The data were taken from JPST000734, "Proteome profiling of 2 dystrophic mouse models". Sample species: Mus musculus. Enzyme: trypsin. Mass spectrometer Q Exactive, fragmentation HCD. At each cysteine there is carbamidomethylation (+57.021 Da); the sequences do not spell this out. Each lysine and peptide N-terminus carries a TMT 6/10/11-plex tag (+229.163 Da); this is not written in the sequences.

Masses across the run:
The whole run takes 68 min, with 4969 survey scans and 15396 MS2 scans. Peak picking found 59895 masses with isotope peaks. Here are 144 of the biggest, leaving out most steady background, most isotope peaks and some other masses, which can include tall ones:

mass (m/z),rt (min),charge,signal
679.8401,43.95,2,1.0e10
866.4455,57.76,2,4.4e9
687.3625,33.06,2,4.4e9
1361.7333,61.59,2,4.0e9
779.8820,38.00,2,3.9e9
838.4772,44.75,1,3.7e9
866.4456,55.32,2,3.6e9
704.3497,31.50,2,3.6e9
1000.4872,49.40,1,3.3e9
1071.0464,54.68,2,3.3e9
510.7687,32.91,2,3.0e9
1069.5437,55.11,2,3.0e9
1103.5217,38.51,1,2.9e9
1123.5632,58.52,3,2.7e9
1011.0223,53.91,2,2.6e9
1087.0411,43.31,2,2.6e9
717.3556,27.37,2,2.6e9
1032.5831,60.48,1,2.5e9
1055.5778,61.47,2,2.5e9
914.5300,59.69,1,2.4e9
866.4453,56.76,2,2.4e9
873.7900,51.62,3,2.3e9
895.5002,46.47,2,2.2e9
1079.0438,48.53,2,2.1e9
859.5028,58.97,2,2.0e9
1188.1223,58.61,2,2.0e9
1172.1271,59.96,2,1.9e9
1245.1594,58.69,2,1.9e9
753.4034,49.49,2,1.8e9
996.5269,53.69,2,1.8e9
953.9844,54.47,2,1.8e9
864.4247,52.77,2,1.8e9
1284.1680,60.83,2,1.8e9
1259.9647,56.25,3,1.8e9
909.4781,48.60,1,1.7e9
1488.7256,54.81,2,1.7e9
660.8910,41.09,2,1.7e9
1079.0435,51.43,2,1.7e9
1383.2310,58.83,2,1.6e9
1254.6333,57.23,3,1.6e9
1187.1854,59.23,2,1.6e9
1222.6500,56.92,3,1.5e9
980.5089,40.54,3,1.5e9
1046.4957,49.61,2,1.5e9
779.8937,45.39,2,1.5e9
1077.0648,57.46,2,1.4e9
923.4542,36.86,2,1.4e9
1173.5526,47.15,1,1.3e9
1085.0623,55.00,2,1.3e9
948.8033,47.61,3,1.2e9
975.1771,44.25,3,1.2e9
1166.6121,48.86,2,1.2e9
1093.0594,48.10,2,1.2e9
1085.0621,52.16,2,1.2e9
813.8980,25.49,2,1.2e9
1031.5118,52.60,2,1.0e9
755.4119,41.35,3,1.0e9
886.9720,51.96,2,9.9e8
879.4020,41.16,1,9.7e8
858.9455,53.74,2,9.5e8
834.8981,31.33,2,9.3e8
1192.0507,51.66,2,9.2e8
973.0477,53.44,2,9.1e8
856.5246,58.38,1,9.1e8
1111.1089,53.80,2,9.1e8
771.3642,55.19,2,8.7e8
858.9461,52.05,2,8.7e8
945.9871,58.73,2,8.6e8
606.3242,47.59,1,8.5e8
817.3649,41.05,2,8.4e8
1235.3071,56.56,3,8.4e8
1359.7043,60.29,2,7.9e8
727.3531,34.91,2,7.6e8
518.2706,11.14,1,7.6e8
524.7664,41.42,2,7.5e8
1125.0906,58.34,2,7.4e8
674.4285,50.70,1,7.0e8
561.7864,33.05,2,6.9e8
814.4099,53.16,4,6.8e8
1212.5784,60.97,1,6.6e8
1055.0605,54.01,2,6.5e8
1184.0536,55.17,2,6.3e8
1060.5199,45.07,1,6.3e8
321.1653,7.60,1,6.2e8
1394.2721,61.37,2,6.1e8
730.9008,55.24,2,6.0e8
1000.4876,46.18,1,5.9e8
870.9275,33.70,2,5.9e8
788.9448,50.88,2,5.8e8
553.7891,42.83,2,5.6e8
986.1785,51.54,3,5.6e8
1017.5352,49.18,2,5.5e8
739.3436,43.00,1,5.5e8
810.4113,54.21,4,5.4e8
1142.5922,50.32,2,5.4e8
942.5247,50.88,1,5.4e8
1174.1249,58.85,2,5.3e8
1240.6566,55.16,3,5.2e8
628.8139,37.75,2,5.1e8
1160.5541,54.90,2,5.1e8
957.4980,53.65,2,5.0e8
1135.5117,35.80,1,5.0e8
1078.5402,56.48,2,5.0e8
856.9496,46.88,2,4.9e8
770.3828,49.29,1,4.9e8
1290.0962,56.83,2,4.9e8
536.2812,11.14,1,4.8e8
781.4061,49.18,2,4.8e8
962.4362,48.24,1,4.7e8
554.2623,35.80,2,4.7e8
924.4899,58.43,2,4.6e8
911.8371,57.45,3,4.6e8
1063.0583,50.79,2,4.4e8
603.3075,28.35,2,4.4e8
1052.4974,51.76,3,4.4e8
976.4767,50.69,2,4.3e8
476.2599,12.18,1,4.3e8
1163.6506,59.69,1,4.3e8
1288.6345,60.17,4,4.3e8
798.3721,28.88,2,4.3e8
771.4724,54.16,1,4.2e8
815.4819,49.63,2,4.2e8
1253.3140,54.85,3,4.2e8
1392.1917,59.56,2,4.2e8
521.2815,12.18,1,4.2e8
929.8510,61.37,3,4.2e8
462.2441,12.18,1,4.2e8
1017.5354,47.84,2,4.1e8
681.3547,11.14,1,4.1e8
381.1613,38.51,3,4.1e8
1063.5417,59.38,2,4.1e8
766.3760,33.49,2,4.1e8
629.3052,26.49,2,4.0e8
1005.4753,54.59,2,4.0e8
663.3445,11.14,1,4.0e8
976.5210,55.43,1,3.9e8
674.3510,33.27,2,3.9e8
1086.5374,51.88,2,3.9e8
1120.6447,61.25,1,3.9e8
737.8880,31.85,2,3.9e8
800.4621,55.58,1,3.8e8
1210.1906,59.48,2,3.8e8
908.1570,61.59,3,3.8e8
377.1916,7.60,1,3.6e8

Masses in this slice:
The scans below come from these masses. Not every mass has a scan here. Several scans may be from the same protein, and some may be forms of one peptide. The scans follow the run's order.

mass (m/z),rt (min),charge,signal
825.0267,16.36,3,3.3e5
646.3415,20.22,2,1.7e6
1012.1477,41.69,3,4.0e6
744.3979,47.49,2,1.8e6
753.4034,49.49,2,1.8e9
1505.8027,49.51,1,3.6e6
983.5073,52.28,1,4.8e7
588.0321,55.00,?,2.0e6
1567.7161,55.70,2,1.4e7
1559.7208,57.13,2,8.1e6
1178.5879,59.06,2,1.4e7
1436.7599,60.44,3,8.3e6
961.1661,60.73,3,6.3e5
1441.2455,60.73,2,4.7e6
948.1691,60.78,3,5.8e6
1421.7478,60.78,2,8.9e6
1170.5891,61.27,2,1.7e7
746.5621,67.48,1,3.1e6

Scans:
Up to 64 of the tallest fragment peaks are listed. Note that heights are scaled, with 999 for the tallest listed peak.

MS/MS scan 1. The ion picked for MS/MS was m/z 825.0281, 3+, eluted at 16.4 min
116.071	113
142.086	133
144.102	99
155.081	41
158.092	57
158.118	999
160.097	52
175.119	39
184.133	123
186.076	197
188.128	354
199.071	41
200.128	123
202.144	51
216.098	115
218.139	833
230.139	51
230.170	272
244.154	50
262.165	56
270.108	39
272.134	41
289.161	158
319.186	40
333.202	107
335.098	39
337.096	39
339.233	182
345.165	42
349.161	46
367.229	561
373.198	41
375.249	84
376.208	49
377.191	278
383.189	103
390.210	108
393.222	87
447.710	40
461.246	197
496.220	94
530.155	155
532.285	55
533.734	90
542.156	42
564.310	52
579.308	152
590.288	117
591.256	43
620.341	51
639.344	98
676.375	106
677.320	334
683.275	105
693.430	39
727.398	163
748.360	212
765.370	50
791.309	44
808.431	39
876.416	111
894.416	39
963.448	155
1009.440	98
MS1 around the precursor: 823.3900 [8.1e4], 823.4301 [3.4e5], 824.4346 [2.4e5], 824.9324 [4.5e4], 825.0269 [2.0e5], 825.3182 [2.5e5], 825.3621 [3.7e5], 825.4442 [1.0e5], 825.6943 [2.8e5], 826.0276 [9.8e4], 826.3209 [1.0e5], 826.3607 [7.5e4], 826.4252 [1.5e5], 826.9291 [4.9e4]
Possible sequences:
1. HPDGEEDGNSDQSQASEATGGR: 0.99
Protein: Melanoma-associated antigen D1 (Maged2, Q9ER67)
Interpreted peaks: 158.092 = y1-NH3, 175.119 = y1, 216.098 = int TGG, 230.170 = cleaved tag, 270.108 = int PDG, 272.134 = y3-NH3, 289.161 = y3, 339.233 = a1, 367.229 = b1, 383.189 = b5(2+), 390.210 = y4, 447.710 = b6(2+), 461.246 = y5, 496.220 = b7-H2O(2+), 533.734 = b8(2+), 579.308 = b3, 590.288 = y6, 677.320 = y7, 683.275 = b11-NH3(2+), 748.360 = y8, 765.370 = b5, 876.416 = y9, 894.416 = b6, 963.448 = y10, 1009.440 = b7

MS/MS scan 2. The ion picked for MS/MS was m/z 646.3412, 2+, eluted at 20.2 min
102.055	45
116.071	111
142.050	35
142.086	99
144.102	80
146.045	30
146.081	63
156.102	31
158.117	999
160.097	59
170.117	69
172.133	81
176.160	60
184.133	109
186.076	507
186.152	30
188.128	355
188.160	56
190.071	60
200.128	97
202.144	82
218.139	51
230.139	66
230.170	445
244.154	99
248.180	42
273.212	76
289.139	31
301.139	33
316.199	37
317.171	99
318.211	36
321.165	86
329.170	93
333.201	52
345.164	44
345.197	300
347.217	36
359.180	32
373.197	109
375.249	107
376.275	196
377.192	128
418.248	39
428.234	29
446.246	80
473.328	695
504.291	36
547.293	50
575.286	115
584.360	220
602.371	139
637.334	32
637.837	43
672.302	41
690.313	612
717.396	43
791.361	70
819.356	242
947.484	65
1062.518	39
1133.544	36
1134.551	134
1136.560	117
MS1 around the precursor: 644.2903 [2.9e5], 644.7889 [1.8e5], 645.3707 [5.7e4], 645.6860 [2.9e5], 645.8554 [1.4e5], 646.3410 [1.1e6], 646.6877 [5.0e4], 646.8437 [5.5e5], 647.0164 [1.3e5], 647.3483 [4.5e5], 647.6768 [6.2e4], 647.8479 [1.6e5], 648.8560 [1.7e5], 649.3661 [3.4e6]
Possible sequences:
1. DTEDEPK: 0.99
Protein: Mitogen-activated protein kinase 12 (Mapk12, O08911)
Interpreted peaks: 102.055 = imm E, 230.170 = cleaved tag, 345.197 = b1, 376.275 = y1, 418.248 = a2, 428.234 = b2-H2O, 446.246 = b2, 473.328 = y2, 547.293 = a3, 575.286 = b3, 584.360 = y3-H2O, 602.371 = y3, 637.334 = p-H2O(2+), 637.837 = p-H2O(2+) isotope, 672.302 = b4-H2O, 690.313 = b4, 717.396 = y4, 791.361 = a5, 819.356 = b5, 947.484 = y6

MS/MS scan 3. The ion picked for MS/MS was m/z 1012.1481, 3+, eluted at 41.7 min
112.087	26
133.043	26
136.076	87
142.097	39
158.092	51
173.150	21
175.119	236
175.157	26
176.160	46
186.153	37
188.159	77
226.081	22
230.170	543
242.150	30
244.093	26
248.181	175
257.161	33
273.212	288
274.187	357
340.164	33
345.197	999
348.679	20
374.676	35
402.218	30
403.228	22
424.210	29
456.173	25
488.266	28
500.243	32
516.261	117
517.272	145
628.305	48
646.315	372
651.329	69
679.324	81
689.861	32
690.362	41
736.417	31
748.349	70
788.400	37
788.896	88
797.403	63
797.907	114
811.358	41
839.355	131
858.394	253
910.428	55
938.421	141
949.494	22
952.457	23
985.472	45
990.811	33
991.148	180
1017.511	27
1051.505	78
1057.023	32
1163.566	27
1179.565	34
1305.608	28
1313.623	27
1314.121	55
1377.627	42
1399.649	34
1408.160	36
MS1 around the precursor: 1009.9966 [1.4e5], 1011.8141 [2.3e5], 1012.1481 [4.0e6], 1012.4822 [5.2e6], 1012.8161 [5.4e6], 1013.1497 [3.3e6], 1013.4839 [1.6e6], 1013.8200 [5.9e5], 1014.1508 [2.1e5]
Possible sequences:
1. N(deam)GNYCVLQM(ox)DQSYKPDENEVR: 0.99
Protein: Bifunctional purine biosynthesis protein ATIC (Atic, Q9CWJ9)
Interpreted peaks: 112.087 = imm R-NH3, 133.043 = imm C(cam), 136.076 = imm Y, 158.092 = y1-NH3, 175.119 = y1, 230.170 = cleaved tag, 242.150 = int LQ, 244.093 = int DQ, 257.161 = y2-NH3, 274.187 = y2, 345.197 = b1, 402.218 = b2, 403.228 = y3, 456.173 = int PDEN, 488.266 = a3, 500.243 = y4-NH3, 516.261 = b3, 517.272 = y4, 628.305 = y5-H2O, 646.315 = y5, 651.329 = a4, 679.324 = b4, 689.861 = y9(2+), 690.362 = y9(2+) isotope, 736.417 = int QSYK, 788.400 = y11-H2O(2+), 788.896 = y11-NH3(2+), 797.403 = y11(2+), 797.907 = y11(2+) isotope, 811.358 = a5, 839.355 = b5, 858.394 = y7, 910.428 = a6, 938.421 = b6, 990.811 = p-CH4SO(3+), 1051.505 = b7, 1179.565 = b8, 1377.627 = b10-CH4SO

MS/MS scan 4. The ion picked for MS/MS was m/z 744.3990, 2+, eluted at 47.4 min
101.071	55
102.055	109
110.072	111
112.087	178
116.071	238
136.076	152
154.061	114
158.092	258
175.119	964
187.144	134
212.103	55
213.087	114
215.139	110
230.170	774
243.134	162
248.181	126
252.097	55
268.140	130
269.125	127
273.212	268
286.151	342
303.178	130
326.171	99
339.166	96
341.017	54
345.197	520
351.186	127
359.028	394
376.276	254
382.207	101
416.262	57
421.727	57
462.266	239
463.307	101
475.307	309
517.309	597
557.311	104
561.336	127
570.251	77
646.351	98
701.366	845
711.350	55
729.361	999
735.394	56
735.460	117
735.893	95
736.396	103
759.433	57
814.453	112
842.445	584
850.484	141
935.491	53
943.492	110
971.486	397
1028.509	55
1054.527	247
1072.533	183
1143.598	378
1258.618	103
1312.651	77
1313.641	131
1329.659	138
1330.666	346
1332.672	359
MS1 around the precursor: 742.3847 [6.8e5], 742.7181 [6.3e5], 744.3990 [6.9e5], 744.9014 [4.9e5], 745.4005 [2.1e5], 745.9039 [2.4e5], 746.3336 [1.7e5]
Possible sequences:
1. DSD(-h2o)SILETLQR: 0.65
2. DSDS(-h2o)ILETLQR: 0.10
3. DS(-h2o)DSILETLQR: 0.10
The peaks do not settle the modification site.
Protein: NADH dehydrogenase [ubiquinone] flavoprotein 2, mitochondrial (Ndufv2, Q9D6J6)
Interpreted peaks for the leading candidate: 101.071 = imm Q, 102.055 = imm E, 112.087 = imm R-NH3, 158.092 = y1-NH3, 175.119 = y1, 187.144 = int TL-CO, 215.139 = int TL, 230.170 = cleaved tag, 243.134 = int LE, 286.151 = y2-NH3, 303.178 = y2, 345.197 = b1, 416.262 = y3, 517.309 = y4, 646.351 = y5, 701.366 = a5, 711.350 = b5-H2O, 729.361 = b5, 735.394 = p-H2O(2+), 735.893 = p-H2O(2+) isotope, 736.396 = p-H2O(2+) 2nd isotope, 759.433 = y6, 814.453 = a6, 842.445 = b6, 943.492 = a7, 971.486 = b7, 1054.527 = b8-H2O, 1072.533 = b8, 1143.598 = y10

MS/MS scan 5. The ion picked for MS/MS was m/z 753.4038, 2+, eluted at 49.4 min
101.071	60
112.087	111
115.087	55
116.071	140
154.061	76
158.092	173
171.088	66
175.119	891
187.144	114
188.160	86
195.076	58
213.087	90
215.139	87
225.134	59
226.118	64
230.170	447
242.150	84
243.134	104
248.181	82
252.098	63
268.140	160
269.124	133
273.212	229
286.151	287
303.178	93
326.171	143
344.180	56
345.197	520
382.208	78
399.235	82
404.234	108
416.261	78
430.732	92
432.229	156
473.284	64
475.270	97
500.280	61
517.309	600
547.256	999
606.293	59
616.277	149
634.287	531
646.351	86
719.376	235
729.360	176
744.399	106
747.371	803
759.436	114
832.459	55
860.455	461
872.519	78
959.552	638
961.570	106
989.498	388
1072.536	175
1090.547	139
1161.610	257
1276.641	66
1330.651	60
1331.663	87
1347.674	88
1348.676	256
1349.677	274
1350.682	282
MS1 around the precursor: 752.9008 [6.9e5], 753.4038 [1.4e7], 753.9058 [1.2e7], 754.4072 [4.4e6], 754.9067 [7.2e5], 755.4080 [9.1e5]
Possible sequences:
1. DSDSILETLQR: 0.99
Protein: NADH dehydrogenase [ubiquinone] flavoprotein 2, mitochondrial (Ndufv2, Q9D6J6)
Interpreted peaks: 101.071 = imm Q, 112.087 = imm R-NH3, 158.092 = y1-NH3, 175.119 = y1, 187.144 = int TL-CO, 215.139 = int TL, 230.170 = cleaved tag, 242.150 = int LQ, 243.134 = int LE, 286.151 = y2-NH3, 303.178 = y2, 326.171 = int LET-H2O, 344.180 = int LET, 345.197 = b1, 399.235 = y3-NH3, 404.234 = a2, 416.261 = y3, 432.229 = b2, 500.280 = y4-NH3, 517.309 = y4, 547.256 = b3, 606.293 = a4, 616.277 = b4-H2O, 634.287 = b4, 646.351 = y5, 719.376 = a5, 729.360 = b5-H2O, 744.399 = p-H2O(2+), 747.371 = b5, 759.436 = y6, 832.459 = a6, 860.455 = b6, 872.519 = y7, 959.552 = y8, 989.498 = b7, 1072.536 = b8-H2O, 1090.547 = b8, 1161.610 = y10

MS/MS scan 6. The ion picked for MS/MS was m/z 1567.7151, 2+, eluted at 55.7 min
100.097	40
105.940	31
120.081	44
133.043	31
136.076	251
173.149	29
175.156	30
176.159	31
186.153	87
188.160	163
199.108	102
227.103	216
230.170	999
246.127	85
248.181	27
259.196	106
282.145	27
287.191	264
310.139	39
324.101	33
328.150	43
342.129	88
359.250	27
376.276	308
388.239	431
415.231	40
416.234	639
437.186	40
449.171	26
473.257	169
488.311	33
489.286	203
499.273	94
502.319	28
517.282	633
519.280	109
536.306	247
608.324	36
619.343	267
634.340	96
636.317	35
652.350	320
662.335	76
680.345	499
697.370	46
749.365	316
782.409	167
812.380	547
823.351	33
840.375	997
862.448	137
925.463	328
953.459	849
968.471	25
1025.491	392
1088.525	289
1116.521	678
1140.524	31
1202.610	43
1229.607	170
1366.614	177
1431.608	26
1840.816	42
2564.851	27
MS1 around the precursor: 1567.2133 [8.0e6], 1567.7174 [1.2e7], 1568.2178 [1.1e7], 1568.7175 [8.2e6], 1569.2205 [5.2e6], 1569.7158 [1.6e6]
Possible sequences:
1. GETYCLYLPETFPEDGGEYM(ox)CK selected as M+1: 0.80
2. GETYCLYLPETFP(ox)EDGGEYMCK selected as M+1: 0.05
3. GETYCLYLP(ox)ETFPEDGGEYMCK selected as M+1: 0.05
The peaks do not settle the modification site.
Protein: Nexilin (Nexn, Q7TPW1)
Interpreted peaks for the leading candidate: 120.081 = imm F, 133.043 = imm C(cam), 136.076 = imm Y, 199.108 = int PE-CO, 227.103 = int PE, 230.170 = cleaved tag, 259.196 = a1, 287.191 = b1, 310.139 = int PET-H2O, 324.101 = int YC, 328.150 = int PET, 342.129 = int PED, 359.250 = y1-NH3, 376.276 = y1, 388.239 = a2, 416.234 = b2, 437.186 = int YCL, 489.286 = a3, 499.273 = b3-H2O, 517.282 = b3, 519.280 = y2-NH3, 536.306 = y2, 619.343 = y3-CH4SO, 652.350 = a4, 662.335 = b4-H2O, 680.345 = b4, 782.409 = y4-CH4SO, 812.380 = a5, 840.375 = b5, 925.463 = a6, 953.459 = b6, 968.471 = y6-CH4SO, 1025.491 = y7-CH4SO, 1088.525 = a7, 1116.521 = b7, 1140.524 = y8-CH4SO, 1229.607 = b8, 1366.614 = y10-CH4SO, 1840.816 = y14-CH4SO

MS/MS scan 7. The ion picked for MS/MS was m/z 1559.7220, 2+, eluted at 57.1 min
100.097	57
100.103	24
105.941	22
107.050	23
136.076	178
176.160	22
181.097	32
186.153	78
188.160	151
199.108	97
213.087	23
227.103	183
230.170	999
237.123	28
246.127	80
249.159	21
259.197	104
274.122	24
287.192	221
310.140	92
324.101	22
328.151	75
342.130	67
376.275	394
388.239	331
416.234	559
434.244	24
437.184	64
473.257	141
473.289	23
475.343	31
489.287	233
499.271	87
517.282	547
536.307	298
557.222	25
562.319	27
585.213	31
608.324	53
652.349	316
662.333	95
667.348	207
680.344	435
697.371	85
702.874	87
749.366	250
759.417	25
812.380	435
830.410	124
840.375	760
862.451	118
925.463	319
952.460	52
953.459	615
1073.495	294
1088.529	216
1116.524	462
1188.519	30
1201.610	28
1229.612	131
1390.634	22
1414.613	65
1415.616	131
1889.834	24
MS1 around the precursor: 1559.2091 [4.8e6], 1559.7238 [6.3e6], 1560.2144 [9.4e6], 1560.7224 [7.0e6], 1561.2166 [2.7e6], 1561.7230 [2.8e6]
Possible sequences:
1. GETYCLYLPETFPEDGGEYMCK selected as M+1: 0.99
Protein: Nexilin (Nexn, Q7TPW1)
Interpreted peaks: 136.076 = imm Y, 199.108 = int PE-CO, 227.103 = int PE, 230.170 = cleaved tag, 246.127 = int CL-CO, 259.197 = a1, 274.122 = int CL, 287.192 = b1, 310.140 = int PET-H2O, 324.101 = int YC, 328.151 = int PET, 342.130 = int PED, 376.275 = y1, 388.239 = a2, 416.234 = b2, 437.184 = int YCL, 489.287 = a3, 499.271 = b3-H2O, 517.282 = b3, 536.307 = y2, 585.213 = int PEDGGE, 652.349 = a4, 662.333 = b4-H2O, 667.348 = y3, 680.344 = b4, 812.380 = a5, 830.410 = y4, 840.375 = b5, 925.463 = a6, 953.459 = b6, 1073.495 = y7, 1088.529 = a7, 1116.524 = b7, 1188.519 = y8, 1201.610 = a8, 1229.612 = b8, 1414.613 = y10, 1415.616 = y10 isotope

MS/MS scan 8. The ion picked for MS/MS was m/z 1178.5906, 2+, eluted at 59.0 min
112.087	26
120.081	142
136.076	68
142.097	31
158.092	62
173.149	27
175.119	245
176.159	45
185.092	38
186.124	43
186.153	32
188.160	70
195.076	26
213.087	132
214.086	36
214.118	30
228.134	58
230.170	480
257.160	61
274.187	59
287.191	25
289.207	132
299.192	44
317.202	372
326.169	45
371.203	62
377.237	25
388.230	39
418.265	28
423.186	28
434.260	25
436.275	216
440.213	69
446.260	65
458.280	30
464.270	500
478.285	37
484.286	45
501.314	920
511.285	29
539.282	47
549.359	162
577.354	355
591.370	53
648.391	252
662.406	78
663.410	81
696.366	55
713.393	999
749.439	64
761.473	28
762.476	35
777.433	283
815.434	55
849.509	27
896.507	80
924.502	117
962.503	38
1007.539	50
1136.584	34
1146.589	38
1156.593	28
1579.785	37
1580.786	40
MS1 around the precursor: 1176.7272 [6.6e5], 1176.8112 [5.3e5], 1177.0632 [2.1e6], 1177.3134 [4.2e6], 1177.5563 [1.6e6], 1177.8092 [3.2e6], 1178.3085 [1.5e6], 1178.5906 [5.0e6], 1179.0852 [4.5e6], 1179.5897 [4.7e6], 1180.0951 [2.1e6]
Possible sequences:
1. SFIAEFM(ox)ESLQDPDLNVR: 0.99
Protein: Cullin-associated NEDD8-dissociated protein 2 (Cand2, Q6ZQ73)
Interpreted peaks: 112.087 = imm R-NH3, 120.081 = imm F, 158.092 = y1-NH3, 175.119 = y1, 185.092 = int DP-CO, 186.124 = int NV-CO, 213.087 = int DP, 214.118 = int NV, 228.134 = int LN, 230.170 = cleaved tag, 257.160 = y2-NH3, 274.187 = y2, 289.207 = a1, 317.202 = b1, 326.169 = int PDL, 371.203 = y3-NH3, 388.230 = y3, 436.275 = a2, 440.213 = int PDLN, 446.260 = b2-H2O, 464.270 = b2, 484.286 = y4-NH3, 501.314 = y4, 539.282 = int PDLNV, 549.359 = a3, 577.354 = b3, 648.391 = b4, 696.366 = y6-NH3, 713.393 = y6, 749.439 = a5, 777.433 = b5, 896.507 = a6, 924.502 = b6, 1007.539 = b7-CH4SO, 1136.584 = b8-CH4SO, 1146.589 = p-CH4SO(2+), 1156.593 = y10, 1579.785 = b12-CH4SO, 1580.786 = b12-CH4SO isotope

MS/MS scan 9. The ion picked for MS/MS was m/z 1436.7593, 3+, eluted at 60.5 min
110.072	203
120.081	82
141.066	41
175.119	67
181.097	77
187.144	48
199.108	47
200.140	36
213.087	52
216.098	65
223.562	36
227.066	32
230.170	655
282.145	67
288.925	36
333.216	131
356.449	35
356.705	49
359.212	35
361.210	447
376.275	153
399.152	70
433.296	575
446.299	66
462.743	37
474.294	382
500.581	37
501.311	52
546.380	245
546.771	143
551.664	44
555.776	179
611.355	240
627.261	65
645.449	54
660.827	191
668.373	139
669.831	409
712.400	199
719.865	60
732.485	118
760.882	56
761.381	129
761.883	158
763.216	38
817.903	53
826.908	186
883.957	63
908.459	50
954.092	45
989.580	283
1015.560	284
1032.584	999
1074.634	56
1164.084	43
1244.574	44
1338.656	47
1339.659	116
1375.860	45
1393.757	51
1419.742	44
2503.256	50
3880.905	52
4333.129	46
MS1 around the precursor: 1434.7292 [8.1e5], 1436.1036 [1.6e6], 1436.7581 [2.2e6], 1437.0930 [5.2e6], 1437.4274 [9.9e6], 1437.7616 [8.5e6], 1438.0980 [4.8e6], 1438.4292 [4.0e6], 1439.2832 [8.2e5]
Possible sequences:
1. MIHTPDADLDVTNILQADEPTTLATNTLDLNSVLGK: 0.90
Protein: Aminoacyl tRNA synthase complex-interacting multifunctional protein 2 (Aimp2, Q8R010)
Interpreted peaks: 110.072 = imm H, 181.097 = int TP-H2O, 199.108 = int TP, 213.087 = int PD, 216.098 = int TN, 230.170 = cleaved tag, 333.216 = a1, 356.705 = b4(2+), 361.210 = b1, 376.275 = y1, 399.152 = int PDAD, 433.296 = y2, 446.299 = a2, 462.743 = b6(2+), 474.294 = b2, 546.380 = y3, 546.771 = b8-H2O(2+), 555.776 = b8(2+), 611.355 = b3, 627.261 = int PDADLD, 645.449 = y4, 660.827 = b10-H2O(2+), 669.831 = b10(2+), 712.400 = b4, 732.485 = y5, 760.882 = b12-H2O(2+), 817.903 = b13-H2O(2+), 826.908 = b13(2+), 1074.634 = y8, 1338.656 = b10

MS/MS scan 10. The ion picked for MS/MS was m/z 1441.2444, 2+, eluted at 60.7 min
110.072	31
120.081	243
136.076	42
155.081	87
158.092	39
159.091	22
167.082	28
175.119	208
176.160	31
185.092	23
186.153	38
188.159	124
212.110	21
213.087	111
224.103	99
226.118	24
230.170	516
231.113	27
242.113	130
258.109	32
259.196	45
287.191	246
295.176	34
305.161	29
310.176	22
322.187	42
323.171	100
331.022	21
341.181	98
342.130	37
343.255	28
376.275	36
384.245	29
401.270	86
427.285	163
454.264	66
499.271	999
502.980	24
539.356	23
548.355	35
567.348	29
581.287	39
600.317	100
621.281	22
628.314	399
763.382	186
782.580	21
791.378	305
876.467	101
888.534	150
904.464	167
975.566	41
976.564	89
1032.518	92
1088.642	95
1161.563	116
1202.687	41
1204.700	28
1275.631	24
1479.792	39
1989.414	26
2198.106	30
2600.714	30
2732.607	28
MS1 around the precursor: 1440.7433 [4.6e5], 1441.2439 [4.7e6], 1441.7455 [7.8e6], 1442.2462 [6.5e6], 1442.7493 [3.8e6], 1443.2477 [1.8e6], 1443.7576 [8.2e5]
Possible sequences:
1. GPN(deam)EYIQEIEFENLSPGSVIIFR: 0.99
Protein: Glycogen debranching enzyme (Agl, F8VPN4)
Interpreted peaks: 120.081 = imm F, 136.076 = imm Y, 155.081 = int PG, 158.092 = y1-NH3, 167.082 = int SP-H2O, 175.119 = y1, 185.092 = int SP, 213.087 = int PN(deam), 224.103 = int SPG-H2O, 230.170 = cleaved tag, 242.113 = int SPG, 258.109 = int QE, 259.196 = a1, 287.191 = b1, 305.161 = y2-NH3, 322.187 = y2, 341.181 = int PGSV, 342.130 = int PN(deam)E, 384.245 = b2, 454.264 = int PGSVI, 499.271 = b3, 548.355 = y4, 567.348 = int PGSVII, 600.317 = a4, 628.314 = b4, 763.382 = a5, 791.378 = b5, 876.467 = a6, 888.534 = y8, 904.464 = b6, 975.566 = y9, 1032.518 = b7, 1088.642 = y10, 1161.563 = b8, 1202.687 = y11

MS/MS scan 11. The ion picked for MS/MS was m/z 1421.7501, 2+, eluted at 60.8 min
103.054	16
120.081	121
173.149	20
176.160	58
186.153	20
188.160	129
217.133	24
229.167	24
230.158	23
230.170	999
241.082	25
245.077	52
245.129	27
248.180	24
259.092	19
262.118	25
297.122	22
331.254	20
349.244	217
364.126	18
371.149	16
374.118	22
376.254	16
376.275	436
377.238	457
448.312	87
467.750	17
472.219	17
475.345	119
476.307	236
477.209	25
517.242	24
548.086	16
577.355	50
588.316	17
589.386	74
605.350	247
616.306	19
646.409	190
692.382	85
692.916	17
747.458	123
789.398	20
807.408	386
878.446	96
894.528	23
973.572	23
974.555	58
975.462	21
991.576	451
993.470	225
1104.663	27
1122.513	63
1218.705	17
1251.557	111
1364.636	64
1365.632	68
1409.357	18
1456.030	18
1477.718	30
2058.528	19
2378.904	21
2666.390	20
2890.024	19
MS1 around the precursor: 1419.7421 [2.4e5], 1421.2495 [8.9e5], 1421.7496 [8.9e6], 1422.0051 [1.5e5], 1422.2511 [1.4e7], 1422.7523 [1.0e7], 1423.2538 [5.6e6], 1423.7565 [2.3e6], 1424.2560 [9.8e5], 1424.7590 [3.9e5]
Possible sequences:
1. FVESDADEELLFNIPFTGNVK: 0.99
Protein: PITH domain-containing protein 1 (Pithd1, Q8BWR2)
Interpreted peaks: 120.081 = imm F, 217.133 = int PF-CO, 230.170 = cleaved tag, 241.082 = int EE-H2O, 245.077 = int DE, 245.129 = int PF, 259.092 = int EE, 262.118 = int FN, 349.244 = a1, 374.118 = int DEE, 376.275 = y1, 377.238 = b1, 448.312 = a2, 475.345 = y2, 476.307 = b2, 517.242 = int PFTGN, 577.355 = a3, 589.386 = y3, 605.350 = b3, 616.306 = int PFTGNV, 646.409 = y4, 692.382 = b4, 747.458 = y5, 789.398 = b5-H2O, 807.408 = b5, 878.446 = b6, 894.528 = y6, 973.572 = y7-H2O, 974.555 = y7-NH3, 975.462 = b7-H2O, 991.576 = y7, 993.470 = b7, 1104.663 = y8, 1122.513 = b8, 1218.705 = y9, 1251.557 = b9, 1364.636 = b10, 1365.632 = b10 isotope, 1477.718 = b11

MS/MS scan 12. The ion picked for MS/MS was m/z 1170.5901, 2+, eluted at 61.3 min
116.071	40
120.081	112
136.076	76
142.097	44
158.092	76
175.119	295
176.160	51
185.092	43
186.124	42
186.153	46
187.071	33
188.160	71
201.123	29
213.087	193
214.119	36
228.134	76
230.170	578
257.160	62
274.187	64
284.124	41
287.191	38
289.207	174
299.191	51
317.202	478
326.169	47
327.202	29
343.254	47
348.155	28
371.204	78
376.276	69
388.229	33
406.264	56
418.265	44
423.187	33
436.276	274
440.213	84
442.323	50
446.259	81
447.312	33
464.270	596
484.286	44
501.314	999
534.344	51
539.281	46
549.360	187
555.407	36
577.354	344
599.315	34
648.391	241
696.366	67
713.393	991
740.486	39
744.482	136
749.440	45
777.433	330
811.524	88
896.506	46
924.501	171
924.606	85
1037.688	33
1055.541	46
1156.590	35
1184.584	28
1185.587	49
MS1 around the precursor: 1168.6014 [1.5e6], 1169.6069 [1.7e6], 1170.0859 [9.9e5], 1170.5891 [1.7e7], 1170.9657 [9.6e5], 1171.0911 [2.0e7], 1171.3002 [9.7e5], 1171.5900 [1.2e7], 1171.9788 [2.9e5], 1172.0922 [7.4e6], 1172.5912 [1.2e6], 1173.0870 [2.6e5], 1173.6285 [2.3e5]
Against scan 8, this peptide measures about 16.00 Da lighter. Shared peaks include scan 8's b5, b6, y1, y2, y3, y4, y6 and y10.
Possible sequences:
1. SFIAEFMESLQDPDLNVR: 0.99
Protein: Cullin-associated NEDD8-dissociated protein 2 (Cand2, Q6ZQ73)
Interpreted peaks: 120.081 = imm F, 158.092 = y1-NH3, 175.119 = y1, 185.092 = int DP-CO, 186.124 = int NV-CO, 201.123 = int SL, 213.087 = int DP, 214.119 = int NV, 228.134 = int LN, 230.170 = cleaved tag, 257.160 = y2-NH3, 274.187 = y2, 289.207 = a1, 317.202 = b1, 326.169 = int PDL, 327.202 = int LNV, 348.155 = int AEF, 371.204 = y3-NH3, 388.229 = y3, 436.276 = a2, 440.213 = int PDLN, 446.259 = b2-H2O, 464.270 = b2, 484.286 = y4-NH3, 501.314 = y4, 539.281 = int PDLNV, 549.360 = a3, 577.354 = b3, 599.315 = y5-NH3, 648.391 = b4, 696.366 = y6-NH3, 713.393 = y6, 749.440 = a5, 777.433 = b5, 896.506 = a6, 924.501 = b6, 1055.541 = b7, 1156.590 = y10, 1184.584 = b8

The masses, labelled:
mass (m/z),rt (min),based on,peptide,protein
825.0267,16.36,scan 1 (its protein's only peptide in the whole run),HPDGEEDGNSDQSQASEATGGR,Maged2 (rests on one peptide)
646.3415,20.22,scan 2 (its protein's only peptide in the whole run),DTEDEPK,Mapk12 (rests on one peptide)
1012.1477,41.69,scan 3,N(deam)GNYCVLQM(ox)DQSYKPDENEVR,Atic
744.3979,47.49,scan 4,DSD(-h2o)SILETLQR (site uncertain),Ndufv2
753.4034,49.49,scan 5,DSDSILETLQR,Ndufv2
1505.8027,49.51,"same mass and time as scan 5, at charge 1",DSDSILETLQR,Ndufv2
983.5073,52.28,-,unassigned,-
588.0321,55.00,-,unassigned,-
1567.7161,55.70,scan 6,GETYCLYLPETFPEDGGEYM(ox)CK selected as M+1 (site uncertain),Nexn
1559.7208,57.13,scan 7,GETYCLYLPETFPEDGGEYMCK selected as M+1,Nexn
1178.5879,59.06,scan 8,SFIAEFM(ox)ESLQDPDLNVR,Cand2
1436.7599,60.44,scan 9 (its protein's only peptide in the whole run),MIHTPDADLDVTNILQADEPTTLATNTLDLNSVLGK,Aimp2 (rests on one peptide)
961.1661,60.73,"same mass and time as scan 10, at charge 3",GPN(deam)EYIQEIEFENLSPGSVIIFR,Agl
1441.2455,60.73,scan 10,GPN(deam)EYIQEIEFENLSPGSVIIFR,Agl
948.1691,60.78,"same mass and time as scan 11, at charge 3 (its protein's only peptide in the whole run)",FVESDADEELLFNIPFTGNVK,Pithd1 (rests on one peptide)
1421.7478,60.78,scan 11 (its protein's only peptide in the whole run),FVESDADEELLFNIPFTGNVK,Pithd1 (rests on one peptide)
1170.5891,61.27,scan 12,SFIAEFMESLQDPDLNVR,Cand2
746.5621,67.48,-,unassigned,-